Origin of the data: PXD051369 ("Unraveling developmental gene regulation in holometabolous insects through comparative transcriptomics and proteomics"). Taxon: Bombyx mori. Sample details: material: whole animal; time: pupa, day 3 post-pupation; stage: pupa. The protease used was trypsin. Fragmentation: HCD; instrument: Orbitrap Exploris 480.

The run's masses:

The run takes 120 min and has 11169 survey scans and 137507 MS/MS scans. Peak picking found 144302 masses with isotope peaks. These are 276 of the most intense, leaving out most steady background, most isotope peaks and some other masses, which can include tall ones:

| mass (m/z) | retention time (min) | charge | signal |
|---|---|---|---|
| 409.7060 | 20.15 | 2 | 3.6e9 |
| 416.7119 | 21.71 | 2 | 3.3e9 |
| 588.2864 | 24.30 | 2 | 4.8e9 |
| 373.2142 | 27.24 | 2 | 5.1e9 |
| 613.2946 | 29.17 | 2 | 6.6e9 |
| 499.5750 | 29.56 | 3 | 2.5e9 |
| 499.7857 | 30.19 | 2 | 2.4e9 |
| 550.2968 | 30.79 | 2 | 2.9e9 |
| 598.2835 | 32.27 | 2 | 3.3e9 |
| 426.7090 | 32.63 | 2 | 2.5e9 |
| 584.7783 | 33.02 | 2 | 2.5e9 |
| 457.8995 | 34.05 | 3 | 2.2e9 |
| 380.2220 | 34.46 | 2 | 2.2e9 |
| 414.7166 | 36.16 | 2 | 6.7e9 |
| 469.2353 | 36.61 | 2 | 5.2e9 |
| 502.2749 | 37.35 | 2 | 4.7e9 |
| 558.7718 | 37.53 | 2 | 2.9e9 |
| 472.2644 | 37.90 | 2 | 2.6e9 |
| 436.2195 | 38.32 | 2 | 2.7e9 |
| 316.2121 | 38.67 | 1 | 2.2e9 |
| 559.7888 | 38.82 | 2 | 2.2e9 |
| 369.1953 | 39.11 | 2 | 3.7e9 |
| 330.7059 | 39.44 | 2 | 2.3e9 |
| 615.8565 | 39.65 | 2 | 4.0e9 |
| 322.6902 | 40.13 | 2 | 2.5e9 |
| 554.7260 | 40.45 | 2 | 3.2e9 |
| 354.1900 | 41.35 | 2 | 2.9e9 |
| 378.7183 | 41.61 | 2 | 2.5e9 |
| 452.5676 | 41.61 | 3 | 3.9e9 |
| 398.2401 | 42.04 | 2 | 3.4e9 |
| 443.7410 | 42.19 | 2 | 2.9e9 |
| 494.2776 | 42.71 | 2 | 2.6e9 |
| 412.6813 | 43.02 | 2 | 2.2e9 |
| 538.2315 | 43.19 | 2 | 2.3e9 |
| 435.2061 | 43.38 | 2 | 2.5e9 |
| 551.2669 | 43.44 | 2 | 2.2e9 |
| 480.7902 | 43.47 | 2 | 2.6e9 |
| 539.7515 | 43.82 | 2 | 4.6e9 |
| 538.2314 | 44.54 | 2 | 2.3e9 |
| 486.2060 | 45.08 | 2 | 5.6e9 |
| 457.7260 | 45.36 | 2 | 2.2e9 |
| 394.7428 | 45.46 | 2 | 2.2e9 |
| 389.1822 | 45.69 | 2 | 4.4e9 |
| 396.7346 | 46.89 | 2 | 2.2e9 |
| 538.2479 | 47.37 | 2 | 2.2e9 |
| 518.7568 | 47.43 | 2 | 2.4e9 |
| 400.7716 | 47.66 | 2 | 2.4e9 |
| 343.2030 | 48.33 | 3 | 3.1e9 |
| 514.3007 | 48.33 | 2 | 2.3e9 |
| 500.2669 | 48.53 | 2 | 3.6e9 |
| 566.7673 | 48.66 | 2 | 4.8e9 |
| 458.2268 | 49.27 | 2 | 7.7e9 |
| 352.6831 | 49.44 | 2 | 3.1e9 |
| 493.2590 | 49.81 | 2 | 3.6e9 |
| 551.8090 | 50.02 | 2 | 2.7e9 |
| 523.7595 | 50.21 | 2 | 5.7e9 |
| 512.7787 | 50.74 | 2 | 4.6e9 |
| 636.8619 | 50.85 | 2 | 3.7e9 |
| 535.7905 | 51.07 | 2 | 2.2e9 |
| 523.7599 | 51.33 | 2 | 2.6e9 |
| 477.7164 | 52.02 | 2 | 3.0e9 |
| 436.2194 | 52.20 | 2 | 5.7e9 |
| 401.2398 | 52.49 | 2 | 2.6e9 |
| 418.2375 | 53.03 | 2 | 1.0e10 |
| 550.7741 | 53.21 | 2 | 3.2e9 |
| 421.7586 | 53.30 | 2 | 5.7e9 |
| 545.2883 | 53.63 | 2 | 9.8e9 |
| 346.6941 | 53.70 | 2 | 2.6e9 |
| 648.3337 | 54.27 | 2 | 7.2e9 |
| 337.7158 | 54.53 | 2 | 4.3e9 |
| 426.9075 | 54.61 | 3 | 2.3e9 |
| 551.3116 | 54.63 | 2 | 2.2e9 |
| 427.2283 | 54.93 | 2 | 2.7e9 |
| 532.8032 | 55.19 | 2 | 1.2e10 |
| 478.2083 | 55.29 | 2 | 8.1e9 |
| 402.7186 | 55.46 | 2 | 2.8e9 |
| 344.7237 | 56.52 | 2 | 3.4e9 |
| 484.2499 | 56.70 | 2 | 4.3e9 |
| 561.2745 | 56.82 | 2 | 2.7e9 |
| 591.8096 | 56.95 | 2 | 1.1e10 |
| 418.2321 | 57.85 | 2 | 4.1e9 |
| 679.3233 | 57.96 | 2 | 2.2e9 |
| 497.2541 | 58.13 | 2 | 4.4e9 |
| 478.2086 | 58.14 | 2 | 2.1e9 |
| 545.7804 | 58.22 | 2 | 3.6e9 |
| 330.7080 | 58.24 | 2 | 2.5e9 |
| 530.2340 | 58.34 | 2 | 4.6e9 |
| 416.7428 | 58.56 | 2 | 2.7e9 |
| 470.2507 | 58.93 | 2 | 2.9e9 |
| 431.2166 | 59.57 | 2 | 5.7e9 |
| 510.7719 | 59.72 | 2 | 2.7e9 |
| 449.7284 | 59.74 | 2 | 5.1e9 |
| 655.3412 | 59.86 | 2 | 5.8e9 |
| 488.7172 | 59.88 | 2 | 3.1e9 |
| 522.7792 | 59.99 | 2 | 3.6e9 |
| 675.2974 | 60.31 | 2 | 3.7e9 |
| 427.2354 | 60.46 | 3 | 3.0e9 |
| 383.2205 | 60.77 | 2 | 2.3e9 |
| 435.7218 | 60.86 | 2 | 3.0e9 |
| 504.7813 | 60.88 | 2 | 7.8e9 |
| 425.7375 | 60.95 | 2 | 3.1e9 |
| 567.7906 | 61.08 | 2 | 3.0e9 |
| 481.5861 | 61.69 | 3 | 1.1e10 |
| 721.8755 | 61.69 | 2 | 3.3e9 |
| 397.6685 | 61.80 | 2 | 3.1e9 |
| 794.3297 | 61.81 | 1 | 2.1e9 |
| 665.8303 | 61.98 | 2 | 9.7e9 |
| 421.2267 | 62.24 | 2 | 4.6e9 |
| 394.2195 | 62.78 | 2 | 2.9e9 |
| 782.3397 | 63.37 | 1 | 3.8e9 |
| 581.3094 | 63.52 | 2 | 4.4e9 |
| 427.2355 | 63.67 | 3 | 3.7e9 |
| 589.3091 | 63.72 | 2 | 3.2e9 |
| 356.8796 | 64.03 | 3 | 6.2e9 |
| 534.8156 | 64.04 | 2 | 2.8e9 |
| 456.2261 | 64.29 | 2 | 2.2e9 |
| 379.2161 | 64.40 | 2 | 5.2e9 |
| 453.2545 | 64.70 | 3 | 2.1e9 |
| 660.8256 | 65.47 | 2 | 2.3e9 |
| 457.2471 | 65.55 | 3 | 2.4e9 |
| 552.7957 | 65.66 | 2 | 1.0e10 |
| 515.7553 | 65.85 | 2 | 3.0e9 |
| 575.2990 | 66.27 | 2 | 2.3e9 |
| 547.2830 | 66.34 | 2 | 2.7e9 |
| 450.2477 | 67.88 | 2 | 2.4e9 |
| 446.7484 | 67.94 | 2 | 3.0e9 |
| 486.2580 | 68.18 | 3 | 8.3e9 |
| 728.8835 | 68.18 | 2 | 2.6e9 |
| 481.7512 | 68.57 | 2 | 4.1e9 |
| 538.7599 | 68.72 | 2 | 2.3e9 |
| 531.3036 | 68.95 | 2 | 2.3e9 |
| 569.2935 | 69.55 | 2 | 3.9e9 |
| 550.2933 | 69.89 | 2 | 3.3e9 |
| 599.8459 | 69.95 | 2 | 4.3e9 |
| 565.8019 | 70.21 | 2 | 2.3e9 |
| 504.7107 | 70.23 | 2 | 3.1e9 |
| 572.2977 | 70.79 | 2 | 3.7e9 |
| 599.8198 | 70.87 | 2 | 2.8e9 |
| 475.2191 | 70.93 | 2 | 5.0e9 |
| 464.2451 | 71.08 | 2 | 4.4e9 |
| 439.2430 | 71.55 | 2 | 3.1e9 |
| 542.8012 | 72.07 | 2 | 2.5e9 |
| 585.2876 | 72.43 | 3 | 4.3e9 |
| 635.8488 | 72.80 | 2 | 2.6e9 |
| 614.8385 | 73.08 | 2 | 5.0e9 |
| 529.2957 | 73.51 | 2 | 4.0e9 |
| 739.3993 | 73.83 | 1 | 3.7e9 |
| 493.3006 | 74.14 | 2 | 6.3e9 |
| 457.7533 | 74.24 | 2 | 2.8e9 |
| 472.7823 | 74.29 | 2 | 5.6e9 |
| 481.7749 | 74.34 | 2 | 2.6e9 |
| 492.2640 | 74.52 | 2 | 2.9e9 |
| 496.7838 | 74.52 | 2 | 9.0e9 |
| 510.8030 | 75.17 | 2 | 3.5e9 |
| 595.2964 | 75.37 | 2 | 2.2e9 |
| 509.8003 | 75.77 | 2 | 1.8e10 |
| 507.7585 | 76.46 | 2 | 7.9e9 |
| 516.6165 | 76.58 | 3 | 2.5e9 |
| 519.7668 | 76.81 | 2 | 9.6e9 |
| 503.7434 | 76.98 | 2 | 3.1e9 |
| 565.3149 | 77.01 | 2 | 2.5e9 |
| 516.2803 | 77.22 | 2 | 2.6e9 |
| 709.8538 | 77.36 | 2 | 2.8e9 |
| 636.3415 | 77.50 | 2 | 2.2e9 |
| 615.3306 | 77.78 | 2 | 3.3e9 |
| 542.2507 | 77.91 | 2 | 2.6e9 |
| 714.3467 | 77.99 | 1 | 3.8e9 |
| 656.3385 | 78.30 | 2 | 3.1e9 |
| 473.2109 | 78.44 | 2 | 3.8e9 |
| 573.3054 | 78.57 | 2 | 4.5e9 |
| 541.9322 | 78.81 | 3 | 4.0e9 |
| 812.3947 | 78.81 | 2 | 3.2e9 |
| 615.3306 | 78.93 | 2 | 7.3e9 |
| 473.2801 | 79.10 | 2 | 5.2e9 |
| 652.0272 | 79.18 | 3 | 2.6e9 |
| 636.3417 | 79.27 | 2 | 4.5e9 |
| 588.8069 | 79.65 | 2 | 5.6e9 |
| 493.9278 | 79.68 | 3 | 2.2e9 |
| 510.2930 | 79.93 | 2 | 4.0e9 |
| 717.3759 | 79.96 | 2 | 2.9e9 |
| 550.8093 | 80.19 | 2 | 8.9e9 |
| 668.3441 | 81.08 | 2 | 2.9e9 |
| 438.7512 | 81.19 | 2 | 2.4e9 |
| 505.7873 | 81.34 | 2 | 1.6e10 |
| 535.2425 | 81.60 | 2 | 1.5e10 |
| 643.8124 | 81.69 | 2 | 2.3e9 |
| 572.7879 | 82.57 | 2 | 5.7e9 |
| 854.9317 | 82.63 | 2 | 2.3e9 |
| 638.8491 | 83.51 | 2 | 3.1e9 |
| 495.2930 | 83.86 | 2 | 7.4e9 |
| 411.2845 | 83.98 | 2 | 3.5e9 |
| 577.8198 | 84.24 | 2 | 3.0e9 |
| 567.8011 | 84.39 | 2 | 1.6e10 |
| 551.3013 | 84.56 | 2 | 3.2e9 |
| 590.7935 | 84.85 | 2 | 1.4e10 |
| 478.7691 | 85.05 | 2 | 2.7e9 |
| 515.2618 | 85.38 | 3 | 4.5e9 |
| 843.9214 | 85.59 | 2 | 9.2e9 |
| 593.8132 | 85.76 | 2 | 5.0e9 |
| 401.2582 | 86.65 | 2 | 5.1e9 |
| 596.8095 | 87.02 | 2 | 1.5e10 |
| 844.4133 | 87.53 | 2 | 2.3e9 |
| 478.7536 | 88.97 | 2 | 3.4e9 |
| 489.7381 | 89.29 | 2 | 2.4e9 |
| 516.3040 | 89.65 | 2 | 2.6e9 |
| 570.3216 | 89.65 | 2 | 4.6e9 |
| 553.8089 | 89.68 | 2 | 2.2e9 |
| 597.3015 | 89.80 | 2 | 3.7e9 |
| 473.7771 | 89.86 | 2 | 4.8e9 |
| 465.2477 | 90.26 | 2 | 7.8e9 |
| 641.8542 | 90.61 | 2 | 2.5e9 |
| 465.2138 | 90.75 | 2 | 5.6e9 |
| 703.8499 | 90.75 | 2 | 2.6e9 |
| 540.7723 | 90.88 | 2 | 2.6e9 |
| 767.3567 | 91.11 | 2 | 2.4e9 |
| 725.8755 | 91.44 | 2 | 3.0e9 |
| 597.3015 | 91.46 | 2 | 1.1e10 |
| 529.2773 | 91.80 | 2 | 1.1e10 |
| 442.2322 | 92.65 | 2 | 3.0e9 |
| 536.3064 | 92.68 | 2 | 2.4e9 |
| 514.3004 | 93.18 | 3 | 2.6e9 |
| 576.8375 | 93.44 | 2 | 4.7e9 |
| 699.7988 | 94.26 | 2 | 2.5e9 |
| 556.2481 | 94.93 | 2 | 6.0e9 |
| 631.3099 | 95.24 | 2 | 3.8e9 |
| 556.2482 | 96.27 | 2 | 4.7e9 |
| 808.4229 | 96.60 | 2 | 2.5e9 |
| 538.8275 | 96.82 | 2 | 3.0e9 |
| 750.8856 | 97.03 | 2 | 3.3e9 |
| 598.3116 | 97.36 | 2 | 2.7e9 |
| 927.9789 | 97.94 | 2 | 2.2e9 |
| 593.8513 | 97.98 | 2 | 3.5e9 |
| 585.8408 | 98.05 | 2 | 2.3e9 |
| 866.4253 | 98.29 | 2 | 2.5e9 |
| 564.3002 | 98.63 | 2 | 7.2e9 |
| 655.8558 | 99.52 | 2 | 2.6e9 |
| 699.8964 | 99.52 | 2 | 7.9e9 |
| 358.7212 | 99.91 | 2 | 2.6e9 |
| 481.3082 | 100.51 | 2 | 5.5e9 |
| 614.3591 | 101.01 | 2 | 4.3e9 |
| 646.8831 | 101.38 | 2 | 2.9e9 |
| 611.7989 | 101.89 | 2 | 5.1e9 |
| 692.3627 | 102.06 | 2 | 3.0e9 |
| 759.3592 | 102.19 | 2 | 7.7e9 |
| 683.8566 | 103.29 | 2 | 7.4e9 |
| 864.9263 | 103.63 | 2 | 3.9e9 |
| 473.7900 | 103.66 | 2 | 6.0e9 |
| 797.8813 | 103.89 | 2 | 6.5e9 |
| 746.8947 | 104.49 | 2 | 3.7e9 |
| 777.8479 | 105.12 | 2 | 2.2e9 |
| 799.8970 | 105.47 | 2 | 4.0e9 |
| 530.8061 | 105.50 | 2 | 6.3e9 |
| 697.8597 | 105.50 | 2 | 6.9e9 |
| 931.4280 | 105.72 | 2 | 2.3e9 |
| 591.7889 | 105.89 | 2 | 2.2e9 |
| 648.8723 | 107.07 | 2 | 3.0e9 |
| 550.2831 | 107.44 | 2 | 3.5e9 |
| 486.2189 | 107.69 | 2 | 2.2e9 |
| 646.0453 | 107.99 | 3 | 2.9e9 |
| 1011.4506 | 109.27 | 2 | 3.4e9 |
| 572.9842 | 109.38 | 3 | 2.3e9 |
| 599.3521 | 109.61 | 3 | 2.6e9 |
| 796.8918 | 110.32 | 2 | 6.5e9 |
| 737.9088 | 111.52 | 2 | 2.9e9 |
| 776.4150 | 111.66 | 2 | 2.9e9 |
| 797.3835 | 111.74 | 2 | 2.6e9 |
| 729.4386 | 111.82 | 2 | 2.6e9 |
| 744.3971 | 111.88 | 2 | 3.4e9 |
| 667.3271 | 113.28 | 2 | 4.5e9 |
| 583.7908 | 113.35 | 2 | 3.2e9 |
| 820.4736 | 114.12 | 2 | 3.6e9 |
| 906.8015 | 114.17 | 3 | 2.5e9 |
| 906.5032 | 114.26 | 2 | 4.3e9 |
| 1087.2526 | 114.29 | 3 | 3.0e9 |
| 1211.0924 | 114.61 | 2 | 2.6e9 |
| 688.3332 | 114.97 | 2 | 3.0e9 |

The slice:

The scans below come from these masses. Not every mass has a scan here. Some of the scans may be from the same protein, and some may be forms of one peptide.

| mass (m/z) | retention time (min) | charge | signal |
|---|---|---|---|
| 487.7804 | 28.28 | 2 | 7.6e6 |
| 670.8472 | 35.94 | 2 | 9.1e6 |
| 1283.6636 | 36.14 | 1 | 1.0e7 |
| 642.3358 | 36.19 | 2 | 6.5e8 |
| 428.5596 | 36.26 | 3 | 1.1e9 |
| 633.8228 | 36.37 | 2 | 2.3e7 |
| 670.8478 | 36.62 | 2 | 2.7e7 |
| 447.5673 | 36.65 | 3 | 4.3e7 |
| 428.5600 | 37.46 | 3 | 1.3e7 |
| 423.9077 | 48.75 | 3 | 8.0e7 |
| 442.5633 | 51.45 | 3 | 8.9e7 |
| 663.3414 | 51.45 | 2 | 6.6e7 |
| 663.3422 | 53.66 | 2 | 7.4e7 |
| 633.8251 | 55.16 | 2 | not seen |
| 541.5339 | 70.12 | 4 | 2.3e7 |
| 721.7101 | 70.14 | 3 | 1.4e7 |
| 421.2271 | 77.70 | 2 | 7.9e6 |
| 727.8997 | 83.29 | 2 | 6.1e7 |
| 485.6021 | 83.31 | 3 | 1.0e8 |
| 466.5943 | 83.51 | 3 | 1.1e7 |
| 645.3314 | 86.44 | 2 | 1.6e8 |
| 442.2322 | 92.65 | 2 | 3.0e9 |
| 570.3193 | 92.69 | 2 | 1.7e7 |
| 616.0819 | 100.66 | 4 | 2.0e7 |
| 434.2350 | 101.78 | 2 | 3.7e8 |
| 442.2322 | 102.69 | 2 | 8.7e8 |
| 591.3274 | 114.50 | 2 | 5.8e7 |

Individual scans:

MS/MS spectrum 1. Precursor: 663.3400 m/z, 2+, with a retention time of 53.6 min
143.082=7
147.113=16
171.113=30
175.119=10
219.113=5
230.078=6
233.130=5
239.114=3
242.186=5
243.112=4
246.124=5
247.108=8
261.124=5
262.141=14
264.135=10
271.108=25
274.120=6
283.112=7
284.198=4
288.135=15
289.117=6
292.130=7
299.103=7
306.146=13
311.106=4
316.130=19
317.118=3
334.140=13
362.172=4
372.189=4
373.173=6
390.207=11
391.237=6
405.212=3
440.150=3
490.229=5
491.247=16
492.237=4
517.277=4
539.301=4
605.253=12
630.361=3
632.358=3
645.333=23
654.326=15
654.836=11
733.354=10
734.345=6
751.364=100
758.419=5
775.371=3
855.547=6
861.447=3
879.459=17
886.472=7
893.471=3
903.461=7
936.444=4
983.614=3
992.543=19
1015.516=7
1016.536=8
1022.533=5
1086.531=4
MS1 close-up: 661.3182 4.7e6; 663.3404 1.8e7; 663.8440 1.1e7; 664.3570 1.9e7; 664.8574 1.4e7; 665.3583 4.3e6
Marked peaks: 143.082 a1; 147.113 y1; 233.130 int(PY-CO); 242.186 int(LK); 261.124 int(PY); 262.141 y2; 306.146 a2; 316.130 b2-H2O; 334.140 b2; 362.172 int(PYT); 372.189 y3-H2O; 373.173 y3-NH3; 490.229 int(PYTQ); 491.247 y4; 605.253 int(PYTQD); 733.354 y6-H2O; 751.364 y6; 861.447 y7-H2O; 879.459 y7; 992.543 y8
Proposed sequence: (ac)-QYLKPYTQDK
Match confidence: fairly confident, 85%
Protein: Sex-specific storage-protein 2 (SP2, P20613)

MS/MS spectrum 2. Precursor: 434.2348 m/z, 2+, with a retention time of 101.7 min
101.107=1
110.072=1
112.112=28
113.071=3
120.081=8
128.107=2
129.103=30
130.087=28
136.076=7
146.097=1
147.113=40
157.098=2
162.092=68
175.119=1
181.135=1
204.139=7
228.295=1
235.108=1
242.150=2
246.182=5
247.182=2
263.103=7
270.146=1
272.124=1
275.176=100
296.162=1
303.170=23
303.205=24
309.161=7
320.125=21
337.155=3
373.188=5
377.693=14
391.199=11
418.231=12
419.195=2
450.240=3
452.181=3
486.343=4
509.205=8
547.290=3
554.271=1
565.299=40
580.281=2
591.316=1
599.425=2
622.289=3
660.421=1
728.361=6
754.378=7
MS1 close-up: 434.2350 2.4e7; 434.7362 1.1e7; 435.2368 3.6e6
Marked peaks: 101.107 imm K; 112.112 a1; 120.081 imm F; 129.103 y1-H2O; 130.087 y1-NH3; 136.076 imm Y; 147.113 y1; 157.098 int(GV); 235.108 int(FD-CO); 246.182 y2; 263.103 int(FD); 272.124 int(DGV); 275.176 a2; 303.170 b2; 303.205 y3; 320.125 int(FDG); 418.231 y4; 419.195 int(FDGV); 450.240 b3; 547.290 y5-H2O; 565.299 y5; 622.289 b5; 728.361 y6
Proposed sequence: (+26)-LYFDGVK
Match confidence: leaning, 70%
Protein: Sex-specific storage-protein 2 (SP2, P20613), if the peptide is right

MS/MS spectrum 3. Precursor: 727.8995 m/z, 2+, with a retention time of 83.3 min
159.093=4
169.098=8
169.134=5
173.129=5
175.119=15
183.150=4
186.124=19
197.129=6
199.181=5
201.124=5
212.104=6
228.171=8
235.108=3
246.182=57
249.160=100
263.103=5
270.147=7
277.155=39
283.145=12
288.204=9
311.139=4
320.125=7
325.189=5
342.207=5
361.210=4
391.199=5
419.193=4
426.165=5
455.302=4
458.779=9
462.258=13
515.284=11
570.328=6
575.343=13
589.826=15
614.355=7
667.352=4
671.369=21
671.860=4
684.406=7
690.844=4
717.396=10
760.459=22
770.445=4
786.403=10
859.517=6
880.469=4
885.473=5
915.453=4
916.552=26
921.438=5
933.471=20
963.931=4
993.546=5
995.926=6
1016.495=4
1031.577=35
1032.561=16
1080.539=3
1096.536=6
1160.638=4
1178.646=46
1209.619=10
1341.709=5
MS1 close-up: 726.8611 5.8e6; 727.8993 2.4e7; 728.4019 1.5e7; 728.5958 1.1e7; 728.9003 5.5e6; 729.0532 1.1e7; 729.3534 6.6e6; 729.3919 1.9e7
Marked peaks: 228.171 y2-H2O; 235.108 int(FD-CO); 246.182 y2; 249.160 a2; 263.103 int(FD); 277.155 b2; 283.145 int(YF-CO); 311.139 int(YF); 320.125 int(FDG); 361.210 y3; 419.193 int(FDGV); 426.165 int(YFD); 455.302 int(GVK(cam)I); 458.779 y8++; 462.258 y4; 515.284 int(K(cam)ITD); 575.343 y5; 589.826 y10++; 760.459 y6; 916.552 y8; 993.546 b8; 1031.577 y9; 1160.638 y10-H2O; 1178.646 y10; 1209.619 b10; 1341.709 y11
Proposed sequence: LYFDGVK(cam)ITDVK
Match confidence: fairly confident, 90%
Protein: Sex-specific storage-protein 2 (SP2, P20613)

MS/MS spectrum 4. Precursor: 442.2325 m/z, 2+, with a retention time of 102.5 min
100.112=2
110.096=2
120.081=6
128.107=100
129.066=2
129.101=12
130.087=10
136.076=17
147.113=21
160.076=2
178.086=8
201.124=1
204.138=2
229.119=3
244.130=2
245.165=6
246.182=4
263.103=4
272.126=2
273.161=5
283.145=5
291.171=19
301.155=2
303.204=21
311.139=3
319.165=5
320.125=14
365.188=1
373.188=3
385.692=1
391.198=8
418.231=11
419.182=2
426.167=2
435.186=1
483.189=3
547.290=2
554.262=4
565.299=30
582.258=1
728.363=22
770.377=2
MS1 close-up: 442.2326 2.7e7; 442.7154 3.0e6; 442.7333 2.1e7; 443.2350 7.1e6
Marked peaks: 120.081 imm F; 128.107 a1; 129.101 y1-H2O; 130.087 y1-NH3; 136.076 imm Y; 147.113 y1; 246.182 y2; 263.103 int(FD); 272.126 int(DGV); 283.145 int(YF-CO); 291.171 a2; 301.155 b2-H2O; 303.204 y3; 311.139 int(YF); 319.165 b2; 320.125 int(FDG); 418.231 y4; 426.167 int(YFD); 483.189 int(YFDG); 547.290 y5-H2O; 565.299 y5; 728.363 y6
Proposed sequence: (ac)-LYFDGVK
Match confidence: leaning, 80%
Protein: Sex-specific storage-protein 2 (SP2, P20613), if the peptide is right

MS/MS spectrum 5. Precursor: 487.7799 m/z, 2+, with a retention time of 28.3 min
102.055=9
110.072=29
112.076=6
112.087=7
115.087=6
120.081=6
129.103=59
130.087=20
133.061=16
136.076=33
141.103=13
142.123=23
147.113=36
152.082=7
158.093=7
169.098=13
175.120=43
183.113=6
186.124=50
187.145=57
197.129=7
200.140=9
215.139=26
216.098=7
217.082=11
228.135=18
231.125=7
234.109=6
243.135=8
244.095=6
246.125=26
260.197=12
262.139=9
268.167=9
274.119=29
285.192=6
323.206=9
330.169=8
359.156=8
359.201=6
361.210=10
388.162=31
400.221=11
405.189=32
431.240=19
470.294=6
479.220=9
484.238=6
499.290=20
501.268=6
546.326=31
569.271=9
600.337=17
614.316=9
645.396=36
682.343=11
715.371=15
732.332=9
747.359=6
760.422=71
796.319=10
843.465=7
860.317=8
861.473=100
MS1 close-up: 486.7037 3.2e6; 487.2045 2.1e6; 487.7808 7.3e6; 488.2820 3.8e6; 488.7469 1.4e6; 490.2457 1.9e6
Marked peaks: 129.103 y1-H2O; 130.087 y1-NH3; 147.113 y1; 187.145 a2; 197.129 b2-H2O; 215.139 b2; 262.139 y2; 323.206 y5++; 330.169 b3; 361.210 y3; 400.221 int(DVK(cam)); 431.240 y7++; 499.290 int(DVK(cam)V); 501.268 int(TDVK(cam)); 546.326 y4; 645.396 y5; 760.422 y6; 843.465 y7-H2O; 861.473 y7
Proposed sequence: ITDVK(cam)VDK
Match confidence: leaning, 75%
Protein: Sex-specific storage-protein 2 (SP2, P20613), if the peptide is right

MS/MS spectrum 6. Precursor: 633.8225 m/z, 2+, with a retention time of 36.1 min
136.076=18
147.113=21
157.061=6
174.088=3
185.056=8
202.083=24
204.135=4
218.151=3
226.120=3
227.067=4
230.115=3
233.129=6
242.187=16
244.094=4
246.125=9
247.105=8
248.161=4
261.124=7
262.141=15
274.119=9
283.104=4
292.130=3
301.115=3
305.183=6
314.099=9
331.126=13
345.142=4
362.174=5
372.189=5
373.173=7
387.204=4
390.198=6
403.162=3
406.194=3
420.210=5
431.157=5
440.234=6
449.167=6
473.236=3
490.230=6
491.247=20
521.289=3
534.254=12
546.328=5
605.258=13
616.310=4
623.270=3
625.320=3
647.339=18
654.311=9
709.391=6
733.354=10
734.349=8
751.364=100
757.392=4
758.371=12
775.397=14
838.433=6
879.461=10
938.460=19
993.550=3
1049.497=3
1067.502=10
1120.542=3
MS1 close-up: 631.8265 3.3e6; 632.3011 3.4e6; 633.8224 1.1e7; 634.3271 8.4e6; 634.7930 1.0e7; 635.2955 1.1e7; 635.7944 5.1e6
Relative to scan 1, this peptide measures about 59.04 Da lighter. Shared peaks include scan 1's y1, y2, y4, y6 and y7.
Marked peaks: 136.076 imm Y; 147.113 y1; 230.115 int(TQ); 233.129 int(PY-CO); 242.187 int(LK); 244.094 int(QD); 247.105 a2; 261.124 int(PY); 262.141 y2; 345.142 int(TQD); 362.174 int(PYT); 372.189 y3-H2O; 373.173 y3-NH3; 390.198 y3; 440.234 y7++; 473.236 y4-H2O; 490.230 int(PYTQ); 491.247 y4; 605.258 int(PYTQD); 654.311 y5; 733.354 y6-H2O; 751.364 y6; 879.461 y7; 1120.542 b9
Proposed sequence: (pyro)-QYLKPYTQDK
Match confidence: confident, 99%
Protein: Sex-specific storage-protein 2 (SP2, P20613)
Probably mixed in: SNEYQLNDSAK (2+, m/z 634.79): 202.083 b2; 218.151 y2; 305.183 y3; 331.126 b3; 420.210 y4; 534.254 y5; 647.339 y6; 775.397 y7; 938.460 y8; 1067.502 y9

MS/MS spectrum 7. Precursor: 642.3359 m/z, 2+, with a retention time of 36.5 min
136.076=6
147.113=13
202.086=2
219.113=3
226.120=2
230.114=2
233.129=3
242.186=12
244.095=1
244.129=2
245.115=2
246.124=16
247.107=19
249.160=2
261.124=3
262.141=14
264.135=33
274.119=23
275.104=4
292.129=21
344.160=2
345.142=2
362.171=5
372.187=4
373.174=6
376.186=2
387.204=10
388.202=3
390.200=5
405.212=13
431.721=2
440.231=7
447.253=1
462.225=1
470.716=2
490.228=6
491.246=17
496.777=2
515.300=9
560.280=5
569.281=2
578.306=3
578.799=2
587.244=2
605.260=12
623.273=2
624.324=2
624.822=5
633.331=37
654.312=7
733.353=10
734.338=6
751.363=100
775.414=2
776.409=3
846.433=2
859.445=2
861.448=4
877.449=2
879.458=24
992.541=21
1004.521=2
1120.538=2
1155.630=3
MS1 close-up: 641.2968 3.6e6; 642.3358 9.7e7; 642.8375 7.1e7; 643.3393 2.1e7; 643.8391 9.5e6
Compared with scan 6, this peptide measures about 17.03 Da heavier. Shared peaks include that scan's y1, y2, y3, y4, y5, y6, y7 and y7++.
Marked peaks: 136.076 imm Y; 147.113 y1; 230.114 int(TQ); 233.129 int(PY-CO); 242.186 int(LK); 244.095 int(QD); 244.129 y2-H2O; 245.115 y2-NH3; 261.124 int(PY); 262.141 y2; 264.135 a2; 274.119 b2-H2O; 275.104 b2-NH3; 292.129 b2; 344.160 int(PYT-H2O); 345.142 int(TQD); 362.171 int(PYT); 372.187 y3-H2O; 373.174 y3-NH3; 376.186 y6++; 387.204 b3-H2O; 390.200 y3; 405.212 b3; 431.721 y7-NH3++; 440.231 y7++; 490.228 int(PYTQ); 491.246 y4; 496.777 y8++; 515.300 b4-H2O; 560.280 b9-H2O++; 569.281 b9++; 578.306 y9++; 605.260 int(PYTQD); 633.331 precursor-H2O++; 654.312 y5; 733.353 y6-H2O; 734.338 y6-NH3; 751.363 y6; 775.414 b6-H2O; 861.448 y7-H2O; 877.449 b7-NH3; 879.458 y7; 992.541 y8; 1004.521 b8-H2O; 1120.538 b9-NH3
Proposed sequence: QYLKPYTQDK
Match confidence: confident, 99%
Protein: Sex-specific storage-protein 2 (SP2, P20613)

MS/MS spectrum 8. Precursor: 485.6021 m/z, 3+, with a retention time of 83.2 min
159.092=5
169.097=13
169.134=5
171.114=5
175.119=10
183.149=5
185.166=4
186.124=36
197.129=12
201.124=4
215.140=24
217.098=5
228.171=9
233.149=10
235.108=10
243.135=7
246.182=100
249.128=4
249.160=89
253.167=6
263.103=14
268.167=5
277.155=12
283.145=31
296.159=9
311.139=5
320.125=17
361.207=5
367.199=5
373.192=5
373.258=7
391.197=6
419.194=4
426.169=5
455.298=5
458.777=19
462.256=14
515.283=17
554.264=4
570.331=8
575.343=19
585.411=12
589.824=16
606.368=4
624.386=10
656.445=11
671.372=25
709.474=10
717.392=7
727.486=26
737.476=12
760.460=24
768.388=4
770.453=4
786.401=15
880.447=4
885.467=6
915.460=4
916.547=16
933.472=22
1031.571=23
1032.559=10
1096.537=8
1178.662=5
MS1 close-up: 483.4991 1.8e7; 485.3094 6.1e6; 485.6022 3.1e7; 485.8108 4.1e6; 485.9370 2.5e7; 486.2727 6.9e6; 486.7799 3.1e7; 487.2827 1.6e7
Same neutral mass as scan 3, at another charge and at about the same time. The peaks in common include that scan's y3, y4, y5, y6, y8, y8++, y9 and y10++.
Marked peaks: 197.129 int(IT-H2O); 215.140 int(IT); 228.171 y2-H2O; 235.108 int(FD-CO); 246.182 y2; 249.160 a2; 263.103 int(FD); 277.155 b2; 283.145 int(YF-CO); 311.139 int(YF); 320.125 int(FDG); 361.207 y3; 419.194 int(FDGV); 426.169 int(YFD); 455.298 int(GVK(cam)I); 458.777 y8++; 462.256 y4; 515.283 int(K(cam)ITD); 575.343 y5; 589.824 y10++; 760.460 y6; 880.447 b7; 916.547 y8; 1031.571 y9
Proposed sequence: LYFDGVK(cam)ITDVK
Match confidence: fairly confident, 90%
Protein: Sex-specific storage-protein 2 (SP2, P20613)

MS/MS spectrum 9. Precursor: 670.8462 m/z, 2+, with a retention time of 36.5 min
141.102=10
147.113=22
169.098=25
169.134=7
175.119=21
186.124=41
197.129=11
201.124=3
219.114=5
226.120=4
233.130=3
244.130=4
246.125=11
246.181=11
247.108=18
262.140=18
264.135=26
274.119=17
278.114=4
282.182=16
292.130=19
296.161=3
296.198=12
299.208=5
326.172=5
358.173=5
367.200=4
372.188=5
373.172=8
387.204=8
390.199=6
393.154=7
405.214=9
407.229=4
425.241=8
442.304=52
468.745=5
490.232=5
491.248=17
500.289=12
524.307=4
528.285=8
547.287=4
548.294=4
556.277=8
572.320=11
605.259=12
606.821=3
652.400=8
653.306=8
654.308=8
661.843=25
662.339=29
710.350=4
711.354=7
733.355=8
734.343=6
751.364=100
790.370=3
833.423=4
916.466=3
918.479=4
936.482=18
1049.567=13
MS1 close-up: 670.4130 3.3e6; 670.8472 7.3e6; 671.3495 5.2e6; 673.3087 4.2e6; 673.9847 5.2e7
Relative to scan 7, this peptide measures about 57.02 Da heavier. Recurring here: scan 7's b2, b3, y1, y2, y3, y4, y5 and y6. Moved by the same mass, divided by the ion's charge: scan 7's y7 to 936.482, y7++ to 468.745, y8 to 1049.567, y9++ to 606.821.
Marked peaks: 147.113 y1; 244.130 y2-H2O; 262.140 y2; 264.135 a2; 274.119 b2-H2O; 292.130 b2; 299.208 int(LK(cam)); 372.188 y3-H2O; 373.172 y3-NH3; 387.204 b3-H2O; 390.199 y3; 405.214 b3; 468.745 y7++; 490.232 int(PYTQ); 491.248 y4; 547.287 int(K(cam)PYT); 572.320 b4-H2O; 605.259 int(PYTQD); 606.821 y9++; 654.308 y5; 661.843 precursor-H2O++; 662.339 precursor-NH3++; 733.355 y6-H2O; 734.343 y6-NH3; 751.364 y6; 833.423 b6-NH3; 936.482 y7; 1049.567 y8
Proposed sequence: QYLK(cam)PYTQDK
Match confidence: fairly confident, 90%
Protein: Sex-specific storage-protein 2 (SP2, P20613)

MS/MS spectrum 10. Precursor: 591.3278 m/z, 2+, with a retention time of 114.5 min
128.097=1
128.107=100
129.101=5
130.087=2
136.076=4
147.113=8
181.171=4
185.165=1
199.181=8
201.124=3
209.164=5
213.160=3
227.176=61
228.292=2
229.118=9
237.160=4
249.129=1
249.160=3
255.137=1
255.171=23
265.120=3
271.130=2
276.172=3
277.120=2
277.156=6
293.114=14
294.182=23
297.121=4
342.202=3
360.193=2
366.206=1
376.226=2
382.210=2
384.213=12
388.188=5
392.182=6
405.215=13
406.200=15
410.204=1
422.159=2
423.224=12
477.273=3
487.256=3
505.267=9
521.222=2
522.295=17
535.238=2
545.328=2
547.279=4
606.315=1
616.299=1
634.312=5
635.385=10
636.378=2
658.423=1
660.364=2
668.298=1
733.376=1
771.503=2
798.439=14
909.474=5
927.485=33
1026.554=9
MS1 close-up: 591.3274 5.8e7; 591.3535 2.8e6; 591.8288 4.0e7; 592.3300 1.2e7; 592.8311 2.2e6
Marked peaks: 128.107 a1; 130.087 y1-NH3; 136.076 imm Y; 147.113 y1; 185.165 int(IV-CO); 201.124 int(VE-CO); 213.160 int(IV); 227.176 a2; 229.118 int(VE); 237.160 b2-H2O; 255.171 b2; 265.120 int(EY-CO); 276.172 y2-H2O; 277.120 int(EF); 277.156 y2-NH3; 293.114 int(EY); 294.182 y2; 342.202 int(IVE); 366.206 b3-H2O; 376.226 int(YIV); 384.213 b3; 392.182 int(VEY); 405.215 y3-H2O; 406.200 y3-NH3; 423.224 y3; 505.267 y4-NH3; 522.295 y4; 547.279 b4; 635.385 y5; 660.364 b5; 798.439 y6; 909.474 y7-H2O; 927.485 y7; 1026.554 y8
Proposed sequence: (ac)-IVEYIVEFK
Match confidence: fairly confident, 85%
Protein: Sex-specific storage-protein 2 (SP2, P20613)

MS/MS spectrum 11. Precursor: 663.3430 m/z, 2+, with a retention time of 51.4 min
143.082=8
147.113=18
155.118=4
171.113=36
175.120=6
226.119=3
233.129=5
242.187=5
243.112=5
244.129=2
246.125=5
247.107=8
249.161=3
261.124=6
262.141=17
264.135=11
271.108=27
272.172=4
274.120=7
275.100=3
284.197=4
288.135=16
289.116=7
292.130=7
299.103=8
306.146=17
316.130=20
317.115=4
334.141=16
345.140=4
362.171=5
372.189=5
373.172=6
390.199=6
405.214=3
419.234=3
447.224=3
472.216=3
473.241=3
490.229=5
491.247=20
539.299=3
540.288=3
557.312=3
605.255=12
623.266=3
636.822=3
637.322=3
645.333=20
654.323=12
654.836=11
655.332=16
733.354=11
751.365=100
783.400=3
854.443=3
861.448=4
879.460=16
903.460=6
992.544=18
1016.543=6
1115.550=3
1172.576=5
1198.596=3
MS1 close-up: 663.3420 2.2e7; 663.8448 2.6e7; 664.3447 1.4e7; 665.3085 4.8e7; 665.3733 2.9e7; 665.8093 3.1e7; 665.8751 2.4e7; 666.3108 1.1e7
The same precursor as scan 1, but 2 min earlier. The peaks in common include scan 1's b2, y1, y2, y4, y6, y7 and y8.
Marked peaks: 143.082 a1; 147.113 y1; 233.129 int(PY-CO); 242.187 int(LK); 244.129 y2-H2O; 261.124 int(PY); 262.141 y2; 306.146 a2; 316.130 b2-H2O; 317.115 b2-NH3; 334.141 b2; 345.140 int(TQD); 362.171 int(PYT); 372.189 y3-H2O; 373.172 y3-NH3; 390.199 y3; 419.234 a3; 447.224 b3; 473.241 y4-H2O; 490.229 int(PYTQ); 491.247 y4; 557.312 b4-H2O; 605.255 int(PYTQD); 733.354 y6-H2O; 751.365 y6; 861.448 y7-H2O; 879.460 y7; 992.544 y8
Proposed sequence: (ac)-QYLKPYTQDK
Match confidence: fairly confident, 85%
Protein: Sex-specific storage-protein 2 (SP2, P20613)

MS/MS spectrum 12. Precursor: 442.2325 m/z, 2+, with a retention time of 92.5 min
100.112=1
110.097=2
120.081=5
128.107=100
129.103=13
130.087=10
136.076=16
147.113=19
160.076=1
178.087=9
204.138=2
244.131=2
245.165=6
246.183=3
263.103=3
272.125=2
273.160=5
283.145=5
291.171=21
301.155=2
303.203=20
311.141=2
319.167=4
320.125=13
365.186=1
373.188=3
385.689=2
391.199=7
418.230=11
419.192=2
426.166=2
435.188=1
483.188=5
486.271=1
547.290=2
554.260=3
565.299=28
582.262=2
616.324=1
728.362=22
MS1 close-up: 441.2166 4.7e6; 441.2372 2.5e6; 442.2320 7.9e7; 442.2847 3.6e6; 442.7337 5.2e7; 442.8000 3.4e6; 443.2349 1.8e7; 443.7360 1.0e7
Marked peaks: 120.081 imm F; 128.107 a1; 129.103 y1-H2O; 130.087 y1-NH3; 136.076 imm Y; 147.113 y1; 246.183 y2; 263.103 int(FD); 272.125 int(DGV); 283.145 int(YF-CO); 291.171 a2; 301.155 b2-H2O; 303.203 y3; 311.141 int(YF); 319.167 b2; 320.125 int(FDG); 418.230 y4; 419.192 int(FDGV); 426.166 int(YFD); 483.188 int(YFDG); 547.290 y5-H2O; 565.299 y5; 728.362 y6
Proposed sequence: (ac)-LYFDGVK
Match confidence: leaning, 80%
Protein: Sex-specific storage-protein 2 (SP2, P20613), if the peptide is right

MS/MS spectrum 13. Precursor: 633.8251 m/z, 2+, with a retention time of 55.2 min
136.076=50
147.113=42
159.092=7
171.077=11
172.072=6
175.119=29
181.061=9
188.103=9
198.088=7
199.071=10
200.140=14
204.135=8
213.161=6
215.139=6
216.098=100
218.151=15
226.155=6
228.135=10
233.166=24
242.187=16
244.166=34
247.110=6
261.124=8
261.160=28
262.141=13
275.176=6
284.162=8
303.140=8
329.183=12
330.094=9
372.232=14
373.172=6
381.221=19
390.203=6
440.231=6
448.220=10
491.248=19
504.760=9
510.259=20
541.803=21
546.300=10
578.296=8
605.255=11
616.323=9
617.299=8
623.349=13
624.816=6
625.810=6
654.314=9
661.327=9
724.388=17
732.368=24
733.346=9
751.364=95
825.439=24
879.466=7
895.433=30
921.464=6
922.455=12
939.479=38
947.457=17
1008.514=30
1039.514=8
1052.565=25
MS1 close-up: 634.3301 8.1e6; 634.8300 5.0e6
Same precursor as scan 6, but 19 min later. Shared peaks include that scan's y1, y2, y3, y4, y5, y6, y7 and y7++.
Marked peaks: 136.076 imm Y; 147.113 y1; 247.110 a2; 262.141 y2; 373.172 y3-NH3; 390.203 y3; 440.231 y7++; 491.248 y4; 578.296 y9++; 605.255 int(PYTQD); 624.816 precursor-H2O++; 654.314 y5; 733.346 y6-H2O; 751.364 y6; 879.466 y7
Proposed sequence: (pyro)-QYLKPYTQDK
Match confidence: confident, 99%
Protein: Sex-specific storage-protein 2 (SP2, P20613)
Probably mixed in: TNLNTTIEYAK (2+, m/z 634.33): 216.098 b2; 218.151 y2; 329.183 b3; 510.259 y4; 724.388 y6; 825.439 y7; 939.479 y8; 1052.565 y9

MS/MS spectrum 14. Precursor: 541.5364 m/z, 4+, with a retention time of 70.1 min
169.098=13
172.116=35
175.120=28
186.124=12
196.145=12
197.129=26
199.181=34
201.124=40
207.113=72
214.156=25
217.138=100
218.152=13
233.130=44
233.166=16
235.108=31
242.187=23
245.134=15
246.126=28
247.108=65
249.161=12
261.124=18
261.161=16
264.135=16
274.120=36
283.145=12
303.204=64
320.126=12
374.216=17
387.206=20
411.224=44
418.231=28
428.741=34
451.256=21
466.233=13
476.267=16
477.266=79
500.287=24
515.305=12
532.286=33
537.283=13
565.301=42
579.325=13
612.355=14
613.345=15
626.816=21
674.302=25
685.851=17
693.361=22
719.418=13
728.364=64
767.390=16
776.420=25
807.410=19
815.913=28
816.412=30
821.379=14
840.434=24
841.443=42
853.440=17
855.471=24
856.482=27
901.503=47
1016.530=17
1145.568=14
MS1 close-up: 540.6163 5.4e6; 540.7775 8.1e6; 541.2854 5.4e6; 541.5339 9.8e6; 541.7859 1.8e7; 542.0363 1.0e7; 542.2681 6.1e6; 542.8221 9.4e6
Marked peaks: 264.135 a2; 274.120 b2-H2O; 303.204 y3; 320.126 int(FDG); 387.206 b3-H2O; 418.231 y4; 515.305 b4-H2O; 537.283 precursor-NH3++++; 565.301 y5; 612.355 b5-H2O; 626.816 y10-NH3++; 685.851 y11++; 728.364 y6; 767.390 y12++; 815.913 y13++; 816.412 y13++ iso1; 841.443 y7
Proposed sequence: QYLKPYTQDK(cam)LYFDGVK
Match confidence: leaning, 65%
Next best: QYLKPYTQD(cam)KLYFDGVK (doubtful, 5%)
Protein: Sex-specific storage-protein 2 (SP2, P20613), if the peptide is right

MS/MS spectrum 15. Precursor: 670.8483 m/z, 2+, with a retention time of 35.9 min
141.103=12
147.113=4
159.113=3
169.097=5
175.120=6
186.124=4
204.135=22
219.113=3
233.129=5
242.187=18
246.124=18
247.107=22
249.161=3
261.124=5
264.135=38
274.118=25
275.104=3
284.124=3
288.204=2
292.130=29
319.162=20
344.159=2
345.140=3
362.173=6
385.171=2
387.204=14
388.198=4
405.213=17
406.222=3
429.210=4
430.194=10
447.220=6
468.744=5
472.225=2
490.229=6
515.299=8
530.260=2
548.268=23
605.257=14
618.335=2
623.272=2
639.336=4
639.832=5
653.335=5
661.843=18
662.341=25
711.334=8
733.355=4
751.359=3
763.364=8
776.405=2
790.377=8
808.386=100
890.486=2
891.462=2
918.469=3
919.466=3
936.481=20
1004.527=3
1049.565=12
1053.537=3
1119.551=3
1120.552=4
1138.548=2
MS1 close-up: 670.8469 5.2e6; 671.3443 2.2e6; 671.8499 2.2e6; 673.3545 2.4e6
Same precursor as scan 9. A modification may sit on another residue here, which would move the fragments between the two sites. Recurring here: that scan's b2, b3, y7, y7++ and y8.
Marked peaks: 186.124 y1-H2O; 204.135 y1; 233.129 int(PY-CO); 242.187 int(LK); 261.124 int(PY); 264.135 a2; 274.118 b2-H2O; 275.104 b2-NH3; 292.130 b2; 319.162 y2; 344.159 int(PYT-H2O); 345.140 int(TQD); 362.173 int(PYT); 387.204 b3-H2O; 405.213 b3; 429.210 y3-H2O; 430.194 y3-NH3; 447.220 y3; 468.744 y7++; 490.229 int(PYTQ); 515.299 b4-H2O; 530.260 y4-H2O; 548.268 y4; 605.257 int(PYTQD); 661.843 precursor-H2O++; 662.341 precursor-NH3++; 711.334 y5; 776.405 b6-NH3; 790.377 y6-H2O; 808.386 y6; 918.469 y7-H2O; 919.466 y7-H2O iso1; 936.481 y7; 1004.527 b8-H2O; 1049.565 y8; 1119.551 b9-H2O
Proposed sequence: QYLKPYTQDK(cam)
Match confidence: leaning, 75%
Protein: Sex-specific storage-protein 2 (SP2, P20613), if the peptide is right

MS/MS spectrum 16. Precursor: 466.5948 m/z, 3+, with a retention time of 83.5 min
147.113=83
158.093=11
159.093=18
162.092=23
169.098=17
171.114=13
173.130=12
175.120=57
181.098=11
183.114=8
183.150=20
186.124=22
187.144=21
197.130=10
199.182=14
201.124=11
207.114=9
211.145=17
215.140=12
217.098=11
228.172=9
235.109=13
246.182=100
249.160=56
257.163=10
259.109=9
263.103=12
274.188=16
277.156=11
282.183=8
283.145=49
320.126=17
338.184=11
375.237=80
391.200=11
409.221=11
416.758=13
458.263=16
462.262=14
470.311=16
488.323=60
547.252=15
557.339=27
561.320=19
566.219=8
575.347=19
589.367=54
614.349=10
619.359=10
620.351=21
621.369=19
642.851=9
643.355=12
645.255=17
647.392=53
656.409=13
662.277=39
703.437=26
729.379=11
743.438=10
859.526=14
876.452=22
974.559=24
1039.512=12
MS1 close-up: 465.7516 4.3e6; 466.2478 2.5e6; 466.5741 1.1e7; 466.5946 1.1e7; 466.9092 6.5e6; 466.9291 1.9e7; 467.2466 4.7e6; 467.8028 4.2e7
Compared with scan 3, this peptide measures about 57.02 Da lighter. The peaks in common include scan 3's b2, y2, y4 and y5. Moved by the same mass, divided by the ion's charge: that scan's y6 to 703.437, y8 to 859.526, y9 to 974.559, y10++ to 561.320.
Marked peaks: 147.113 y1; 228.172 y2-H2O; 246.182 y2; 249.160 a2; 277.156 b2; 320.126 int(FDG); 458.263 int(KITD); 462.262 y4; 557.339 y5-H2O; 561.320 y10++; 575.347 y5; 642.851 y11++; 643.355 y11++ iso1; 703.437 y6; 859.526 y8; 974.559 y9
Proposed sequence: LYFDGVKITDVK
Match confidence: confident, 99%
Protein: Sex-specific storage-protein 2 (SP2, P20613)

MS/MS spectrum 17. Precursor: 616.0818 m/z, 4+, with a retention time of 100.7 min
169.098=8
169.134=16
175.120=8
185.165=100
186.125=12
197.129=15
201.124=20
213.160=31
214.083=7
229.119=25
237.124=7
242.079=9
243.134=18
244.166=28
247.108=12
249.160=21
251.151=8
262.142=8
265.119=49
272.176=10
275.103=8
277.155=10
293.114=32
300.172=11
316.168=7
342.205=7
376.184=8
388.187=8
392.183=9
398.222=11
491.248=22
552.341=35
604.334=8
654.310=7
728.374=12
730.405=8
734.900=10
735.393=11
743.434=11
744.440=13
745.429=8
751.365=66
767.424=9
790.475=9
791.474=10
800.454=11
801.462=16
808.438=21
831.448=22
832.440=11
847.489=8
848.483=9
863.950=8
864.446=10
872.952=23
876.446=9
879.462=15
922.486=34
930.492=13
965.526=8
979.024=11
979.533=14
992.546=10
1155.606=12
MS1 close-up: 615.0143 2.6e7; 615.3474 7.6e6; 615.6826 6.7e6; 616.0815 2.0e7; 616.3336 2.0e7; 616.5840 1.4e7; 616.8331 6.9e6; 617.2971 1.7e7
Compared with scan 9, this peptide measures about 1120.62 Da heavier. The peaks in common include scan 9's y2, y4, y5 and y6.
Marked peaks: 185.165 a2; 201.124 int(VE-CO); 213.160 b2; 229.119 int(VE); 237.124 y4-H2O++; 247.108 int(YT-H2O); 249.160 int(YI-CO); 262.142 y2; 265.119 int(YT); 275.103 int(EY-H2O); 277.155 int(YI); 293.114 int(EY); 342.205 b3; 376.184 y6++; 392.183 int(VEY); 491.248 y4; 654.310 y5; 734.900 y11++; 735.393 b11++; 751.365 y6; 808.438 y12++; 863.950 y13-H2O++; 864.446 y13-NH3++; 872.952 y13++; 879.462 y7; 922.486 y14++; 979.024 y15++; 979.533 y15++ iso1; 992.546 y8; 1155.606 y9
Proposed sequence: IVEYIVEFK(cam)QYLKPYTQDK
Match confidence: leaning, 70%
Protein: Sex-specific storage-protein 2 (SP2, P20613), if the peptide is right

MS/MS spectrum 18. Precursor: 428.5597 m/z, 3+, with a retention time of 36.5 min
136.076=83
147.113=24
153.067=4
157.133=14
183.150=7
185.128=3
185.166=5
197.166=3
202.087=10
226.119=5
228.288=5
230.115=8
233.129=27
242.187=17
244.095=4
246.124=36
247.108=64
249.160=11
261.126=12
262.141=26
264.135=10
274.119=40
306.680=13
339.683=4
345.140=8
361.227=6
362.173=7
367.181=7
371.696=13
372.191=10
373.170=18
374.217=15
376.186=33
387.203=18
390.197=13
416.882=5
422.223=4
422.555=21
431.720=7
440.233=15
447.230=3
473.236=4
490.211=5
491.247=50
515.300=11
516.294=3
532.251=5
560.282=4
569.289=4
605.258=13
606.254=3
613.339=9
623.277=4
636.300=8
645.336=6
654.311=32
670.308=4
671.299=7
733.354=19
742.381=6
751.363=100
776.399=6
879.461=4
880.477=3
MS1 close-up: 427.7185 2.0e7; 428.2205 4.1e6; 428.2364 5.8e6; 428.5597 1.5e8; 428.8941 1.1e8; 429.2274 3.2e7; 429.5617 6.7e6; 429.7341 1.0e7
The same neutral mass as scan 7, in a different charge state and at about the same time. Recurring here: that scan's y2, y3, y4, y5, y6, y6++, y7 and y7++.
Marked peaks: 136.076 imm Y; 147.113 y1; 230.115 int(TQ); 233.129 int(PY-CO); 242.187 int(LK); 244.095 int(QD); 246.124 y4++; 261.126 int(PY); 262.141 y2; 264.135 a2; 274.119 b2-H2O; 306.680 b5-H2O++; 345.140 int(TQD); 362.173 int(PYT); 367.181 y6-H2O++; 372.191 y3-H2O; 373.170 y3-NH3; 376.186 y6++; 387.203 b3-H2O; 390.197 y3; 422.555 precursor-H2O+++; 431.720 y7-NH3++; 440.233 y7++; 473.236 y4-H2O; 491.247 y4; 515.300 b4-H2O; 560.282 b9-H2O++; 569.289 b9++; 605.258 int(PYTQD); 613.339 b5-NH3; 636.300 y5-H2O; 654.311 y5; 733.354 y6-H2O; 751.363 y6; 776.399 b6-NH3; 879.461 y7
Proposed sequence: QYLKPYTQDK
Match confidence: confident, 99%
Protein: Sex-specific storage-protein 2 (SP2, P20613)

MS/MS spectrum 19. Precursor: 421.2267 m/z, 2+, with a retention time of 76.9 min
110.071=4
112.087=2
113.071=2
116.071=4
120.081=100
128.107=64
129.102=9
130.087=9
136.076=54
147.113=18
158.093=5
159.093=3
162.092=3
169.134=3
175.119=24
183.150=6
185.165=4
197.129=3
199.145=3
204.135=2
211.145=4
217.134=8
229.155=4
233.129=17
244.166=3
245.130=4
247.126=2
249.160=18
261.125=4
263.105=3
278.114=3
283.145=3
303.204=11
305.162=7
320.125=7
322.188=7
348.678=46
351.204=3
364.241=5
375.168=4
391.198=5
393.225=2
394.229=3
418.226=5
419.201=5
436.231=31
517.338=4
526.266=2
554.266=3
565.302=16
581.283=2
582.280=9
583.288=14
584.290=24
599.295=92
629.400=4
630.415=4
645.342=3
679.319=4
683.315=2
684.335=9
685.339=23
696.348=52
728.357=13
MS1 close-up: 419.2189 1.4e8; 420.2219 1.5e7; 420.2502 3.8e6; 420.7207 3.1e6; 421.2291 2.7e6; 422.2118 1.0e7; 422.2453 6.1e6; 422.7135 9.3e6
Compared with scan 16, the neutral mass is about 556.32 Da lighter. Shared peaks include that scan's y1. Shifted by that mass: that scan's y8 to 303.204 (y3 here), y9 to 418.226 (y4 here).
Marked peaks: 120.081 imm F; 129.102 y1-H2O; 130.087 y1-NH3; 136.076 imm Y; 147.113 y1; 229.155 y2-NH3; 249.160 a2; 303.204 y3; 320.125 int(FDG); 418.226 y4; 565.302 y5; 728.357 y6
Proposed sequence: LYFDGVK
Match confidence: confident, 98%
Protein: Sex-specific storage-protein 2 (SP2, P20613)

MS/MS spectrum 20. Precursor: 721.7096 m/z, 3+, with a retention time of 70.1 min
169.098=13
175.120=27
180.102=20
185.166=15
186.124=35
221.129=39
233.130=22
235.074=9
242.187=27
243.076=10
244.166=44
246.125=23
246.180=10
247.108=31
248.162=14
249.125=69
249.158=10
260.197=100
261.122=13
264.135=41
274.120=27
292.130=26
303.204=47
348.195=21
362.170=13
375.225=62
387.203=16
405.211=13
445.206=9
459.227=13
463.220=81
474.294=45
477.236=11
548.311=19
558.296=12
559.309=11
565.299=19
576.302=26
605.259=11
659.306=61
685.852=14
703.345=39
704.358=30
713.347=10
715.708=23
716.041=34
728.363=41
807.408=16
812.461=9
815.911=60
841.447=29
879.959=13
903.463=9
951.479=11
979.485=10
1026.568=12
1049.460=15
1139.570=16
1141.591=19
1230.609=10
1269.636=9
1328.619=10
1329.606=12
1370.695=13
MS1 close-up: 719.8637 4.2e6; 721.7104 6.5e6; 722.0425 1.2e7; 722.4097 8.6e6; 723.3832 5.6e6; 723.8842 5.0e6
Against scan 9, this peptide measures about 822.43 Da heavier. The peaks in common include scan 9's b2 and b3. Moved by the same mass, divided by the ion's charge: that scan's y7++ to 879.959 (y14++ here).
Marked peaks: 246.180 y2; 264.135 a2; 274.120 b2-H2O; 292.130 b2; 303.204 y3; 362.170 int(PYT); 387.203 b3-H2O; 405.211 b3; 565.299 y5; 605.259 int(PYTQD); 685.852 y11++; 715.708 precursor-H2O+++; 716.041 precursor-NH3+++; 728.363 y6; 815.911 y13++; 841.447 y7; 879.959 y14++; 1026.568 y8; 1141.591 y9; 1269.636 y10; 1370.695 y11
Proposed sequence: QYLKPYTQDK(cam)LYFDGVK
Match confidence: fairly confident, 90%
Protein: Sex-specific storage-protein 2 (SP2, P20613)

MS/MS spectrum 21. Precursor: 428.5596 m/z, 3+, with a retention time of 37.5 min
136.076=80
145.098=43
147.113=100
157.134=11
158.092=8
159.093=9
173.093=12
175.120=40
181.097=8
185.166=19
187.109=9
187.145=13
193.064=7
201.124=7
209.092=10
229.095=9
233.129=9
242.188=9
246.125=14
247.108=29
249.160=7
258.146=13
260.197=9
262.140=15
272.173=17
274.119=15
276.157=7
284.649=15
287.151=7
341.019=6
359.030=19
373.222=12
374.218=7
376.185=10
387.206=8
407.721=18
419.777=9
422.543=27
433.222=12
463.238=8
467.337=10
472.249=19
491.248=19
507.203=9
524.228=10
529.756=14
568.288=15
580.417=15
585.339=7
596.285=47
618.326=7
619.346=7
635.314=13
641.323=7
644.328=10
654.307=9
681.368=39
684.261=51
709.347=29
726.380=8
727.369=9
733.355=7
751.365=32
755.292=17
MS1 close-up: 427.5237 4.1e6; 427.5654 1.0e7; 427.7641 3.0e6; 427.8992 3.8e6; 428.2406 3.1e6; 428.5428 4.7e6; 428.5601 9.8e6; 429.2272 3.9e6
The same neutral mass as scan 7, in a different charge state. Recurring here: scan 7's y1, y2, y4, y5, y6 and y6++.
Marked peaks: 136.076 imm Y; 147.113 y1; 246.125 y4++; 262.140 y2; 274.119 b2-H2O; 376.185 y6++; 387.206 b3-H2O; 491.248 y4; 654.307 y5; 733.355 y6-H2O; 751.365 y6
Proposed sequence: QYLKPYTQDK
Match confidence: confident, 98%
Protein: Sex-specific storage-protein 2 (SP2, P20613)

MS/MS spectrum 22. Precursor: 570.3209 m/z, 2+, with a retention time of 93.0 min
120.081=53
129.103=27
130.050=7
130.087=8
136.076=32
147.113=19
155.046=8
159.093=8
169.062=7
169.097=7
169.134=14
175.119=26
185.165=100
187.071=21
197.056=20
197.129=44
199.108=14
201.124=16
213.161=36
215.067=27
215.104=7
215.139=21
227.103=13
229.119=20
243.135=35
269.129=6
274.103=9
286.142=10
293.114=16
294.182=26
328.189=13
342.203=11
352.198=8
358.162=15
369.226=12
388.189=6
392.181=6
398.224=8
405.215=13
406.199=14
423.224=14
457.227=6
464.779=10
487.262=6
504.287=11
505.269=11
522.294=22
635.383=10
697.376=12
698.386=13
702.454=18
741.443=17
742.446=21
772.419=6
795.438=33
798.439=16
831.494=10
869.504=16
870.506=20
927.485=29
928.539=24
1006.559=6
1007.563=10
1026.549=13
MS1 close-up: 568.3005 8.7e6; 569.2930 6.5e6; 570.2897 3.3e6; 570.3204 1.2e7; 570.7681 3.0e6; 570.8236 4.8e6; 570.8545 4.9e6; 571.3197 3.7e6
Relative to scan 10, the neutral mass is about 42.01 Da lighter. Shared peaks include that scan's y1, y2, y3, y4, y5, y6, y7 and y8. Shifted by that mass: scan 10's b2 to 213.161, b3 to 342.203, b4 to 505.269.
Marked peaks: 120.081 imm F; 129.103 y1-H2O; 130.087 y1-NH3; 136.076 imm Y; 147.113 y1; 185.165 a2; 213.161 b2; 294.182 y2; 342.203 b3; 392.181 int(VEY); 405.215 y3-H2O; 406.199 y3-NH3; 423.224 y3; 504.287 y4-H2O; 505.269 b4; 522.294 y4; 635.383 y5; 798.439 y6; 927.485 y7; 1026.549 y8
Proposed sequence: IVEYIVEFK
Match confidence: confident, 99%
Protein: Sex-specific storage-protein 2 (SP2, P20613)

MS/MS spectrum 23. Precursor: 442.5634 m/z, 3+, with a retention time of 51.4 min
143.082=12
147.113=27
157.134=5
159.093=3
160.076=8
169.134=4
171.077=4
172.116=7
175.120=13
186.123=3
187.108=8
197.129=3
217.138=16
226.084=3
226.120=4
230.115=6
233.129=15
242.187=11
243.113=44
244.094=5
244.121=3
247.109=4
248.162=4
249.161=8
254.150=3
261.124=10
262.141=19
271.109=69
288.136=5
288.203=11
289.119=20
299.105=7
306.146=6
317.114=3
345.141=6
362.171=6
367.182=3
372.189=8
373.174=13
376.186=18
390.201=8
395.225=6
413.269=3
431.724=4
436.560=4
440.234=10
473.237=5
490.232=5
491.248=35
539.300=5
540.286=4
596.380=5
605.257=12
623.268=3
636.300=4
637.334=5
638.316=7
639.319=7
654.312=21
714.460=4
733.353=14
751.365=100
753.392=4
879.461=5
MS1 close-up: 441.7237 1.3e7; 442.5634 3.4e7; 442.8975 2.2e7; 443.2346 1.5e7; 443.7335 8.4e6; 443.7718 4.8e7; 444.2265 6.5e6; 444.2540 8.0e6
The same neutral mass as scan 1, in a different charge state, but 2 min earlier. Recurring here: that scan's y1, y2, y4, y6 and y7.
Marked peaks: 143.082 a1; 147.113 y1; 171.077 b1; 230.115 int(TQ); 233.129 int(PY-CO); 242.187 int(LK); 244.094 int(QD); 261.124 int(PY); 262.141 y2; 306.146 a2; 317.114 b2-NH3; 345.141 int(TQD); 362.171 int(PYT); 367.182 y6-H2O++; 372.189 y3-H2O; 373.174 y3-NH3; 376.186 y6++; 390.201 y3; 431.724 y7-NH3++; 436.560 precursor-H2O+++; 440.234 y7++; 473.237 y4-H2O; 490.232 int(PYTQ); 491.248 y4; 605.257 int(PYTQD); 636.300 y5-H2O; 654.312 y5; 733.353 y6-H2O; 751.365 y6; 879.461 y7
Proposed sequence: (ac)-QYLKPYTQDK
Match confidence: fairly confident, 90%
Protein: Sex-specific storage-protein 2 (SP2, P20613)

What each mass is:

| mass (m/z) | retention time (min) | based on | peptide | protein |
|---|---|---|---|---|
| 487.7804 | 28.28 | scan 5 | ITDVK(cam)VDK (uncertain) | SP2, if the peptide is right |
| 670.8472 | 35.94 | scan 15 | QYLKPYTQDK(cam) (uncertain) | SP2, if the peptide is right |
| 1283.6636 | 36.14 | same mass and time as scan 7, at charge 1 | QYLKPYTQDK | SP2 |
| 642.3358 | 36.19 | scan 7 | QYLKPYTQDK | SP2 |
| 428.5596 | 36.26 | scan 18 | QYLKPYTQDK | SP2 |
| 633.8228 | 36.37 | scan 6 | (pyro)-QYLKPYTQDK | SP2 |
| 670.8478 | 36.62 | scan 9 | QYLK(cam)PYTQDK | SP2 |
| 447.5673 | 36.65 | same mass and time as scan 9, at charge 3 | QYLK(cam)PYTQDK | SP2 |
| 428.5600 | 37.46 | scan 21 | QYLKPYTQDK | SP2 |
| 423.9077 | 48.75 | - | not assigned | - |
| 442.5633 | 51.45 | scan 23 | (ac)-QYLKPYTQDK | SP2 |
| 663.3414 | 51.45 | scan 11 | (ac)-QYLKPYTQDK | SP2 |
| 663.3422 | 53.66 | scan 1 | (ac)-QYLKPYTQDK | SP2 |
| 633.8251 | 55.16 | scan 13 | (pyro)-QYLKPYTQDK | SP2 |
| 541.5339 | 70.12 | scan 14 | QYLKPYTQDK(cam)LYFDGVK (uncertain) | SP2, if the peptide is right |
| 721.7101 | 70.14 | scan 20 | QYLKPYTQDK(cam)LYFDGVK | SP2 |
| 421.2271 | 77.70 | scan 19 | LYFDGVK | SP2 |
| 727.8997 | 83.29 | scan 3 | LYFDGVK(cam)ITDVK | SP2 |
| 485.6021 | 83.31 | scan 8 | LYFDGVK(cam)ITDVK | SP2 |
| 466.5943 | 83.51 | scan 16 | LYFDGVKITDVK | SP2 |
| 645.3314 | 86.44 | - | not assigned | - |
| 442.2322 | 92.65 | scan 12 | (ac)-LYFDGVK (uncertain) | SP2, if the peptide is right |
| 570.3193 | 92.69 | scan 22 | IVEYIVEFK | SP2 |
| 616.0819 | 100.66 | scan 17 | IVEYIVEFK(cam)QYLKPYTQDK (uncertain) | SP2, if the peptide is right |
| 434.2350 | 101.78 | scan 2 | (+26)-LYFDGVK (uncertain) | SP2, if the peptide is right |
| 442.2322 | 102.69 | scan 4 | (ac)-LYFDGVK (uncertain) | SP2, if the peptide is right |
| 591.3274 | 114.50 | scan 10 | (ac)-IVEYIVEFK | SP2 |

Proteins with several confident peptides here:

- Scans 1, 3, 6, 7, 8, 9, 10, 11, 13, 16, 18, 19, 20, 21, 22 and 23: 5 peptides of Sex-specific storage-protein 2 (SP2, P20613). These scans cover residues 434-464 of its 704 residues. Scans 2, 4, 5, 12, 14, 15 and 17 may belong here too.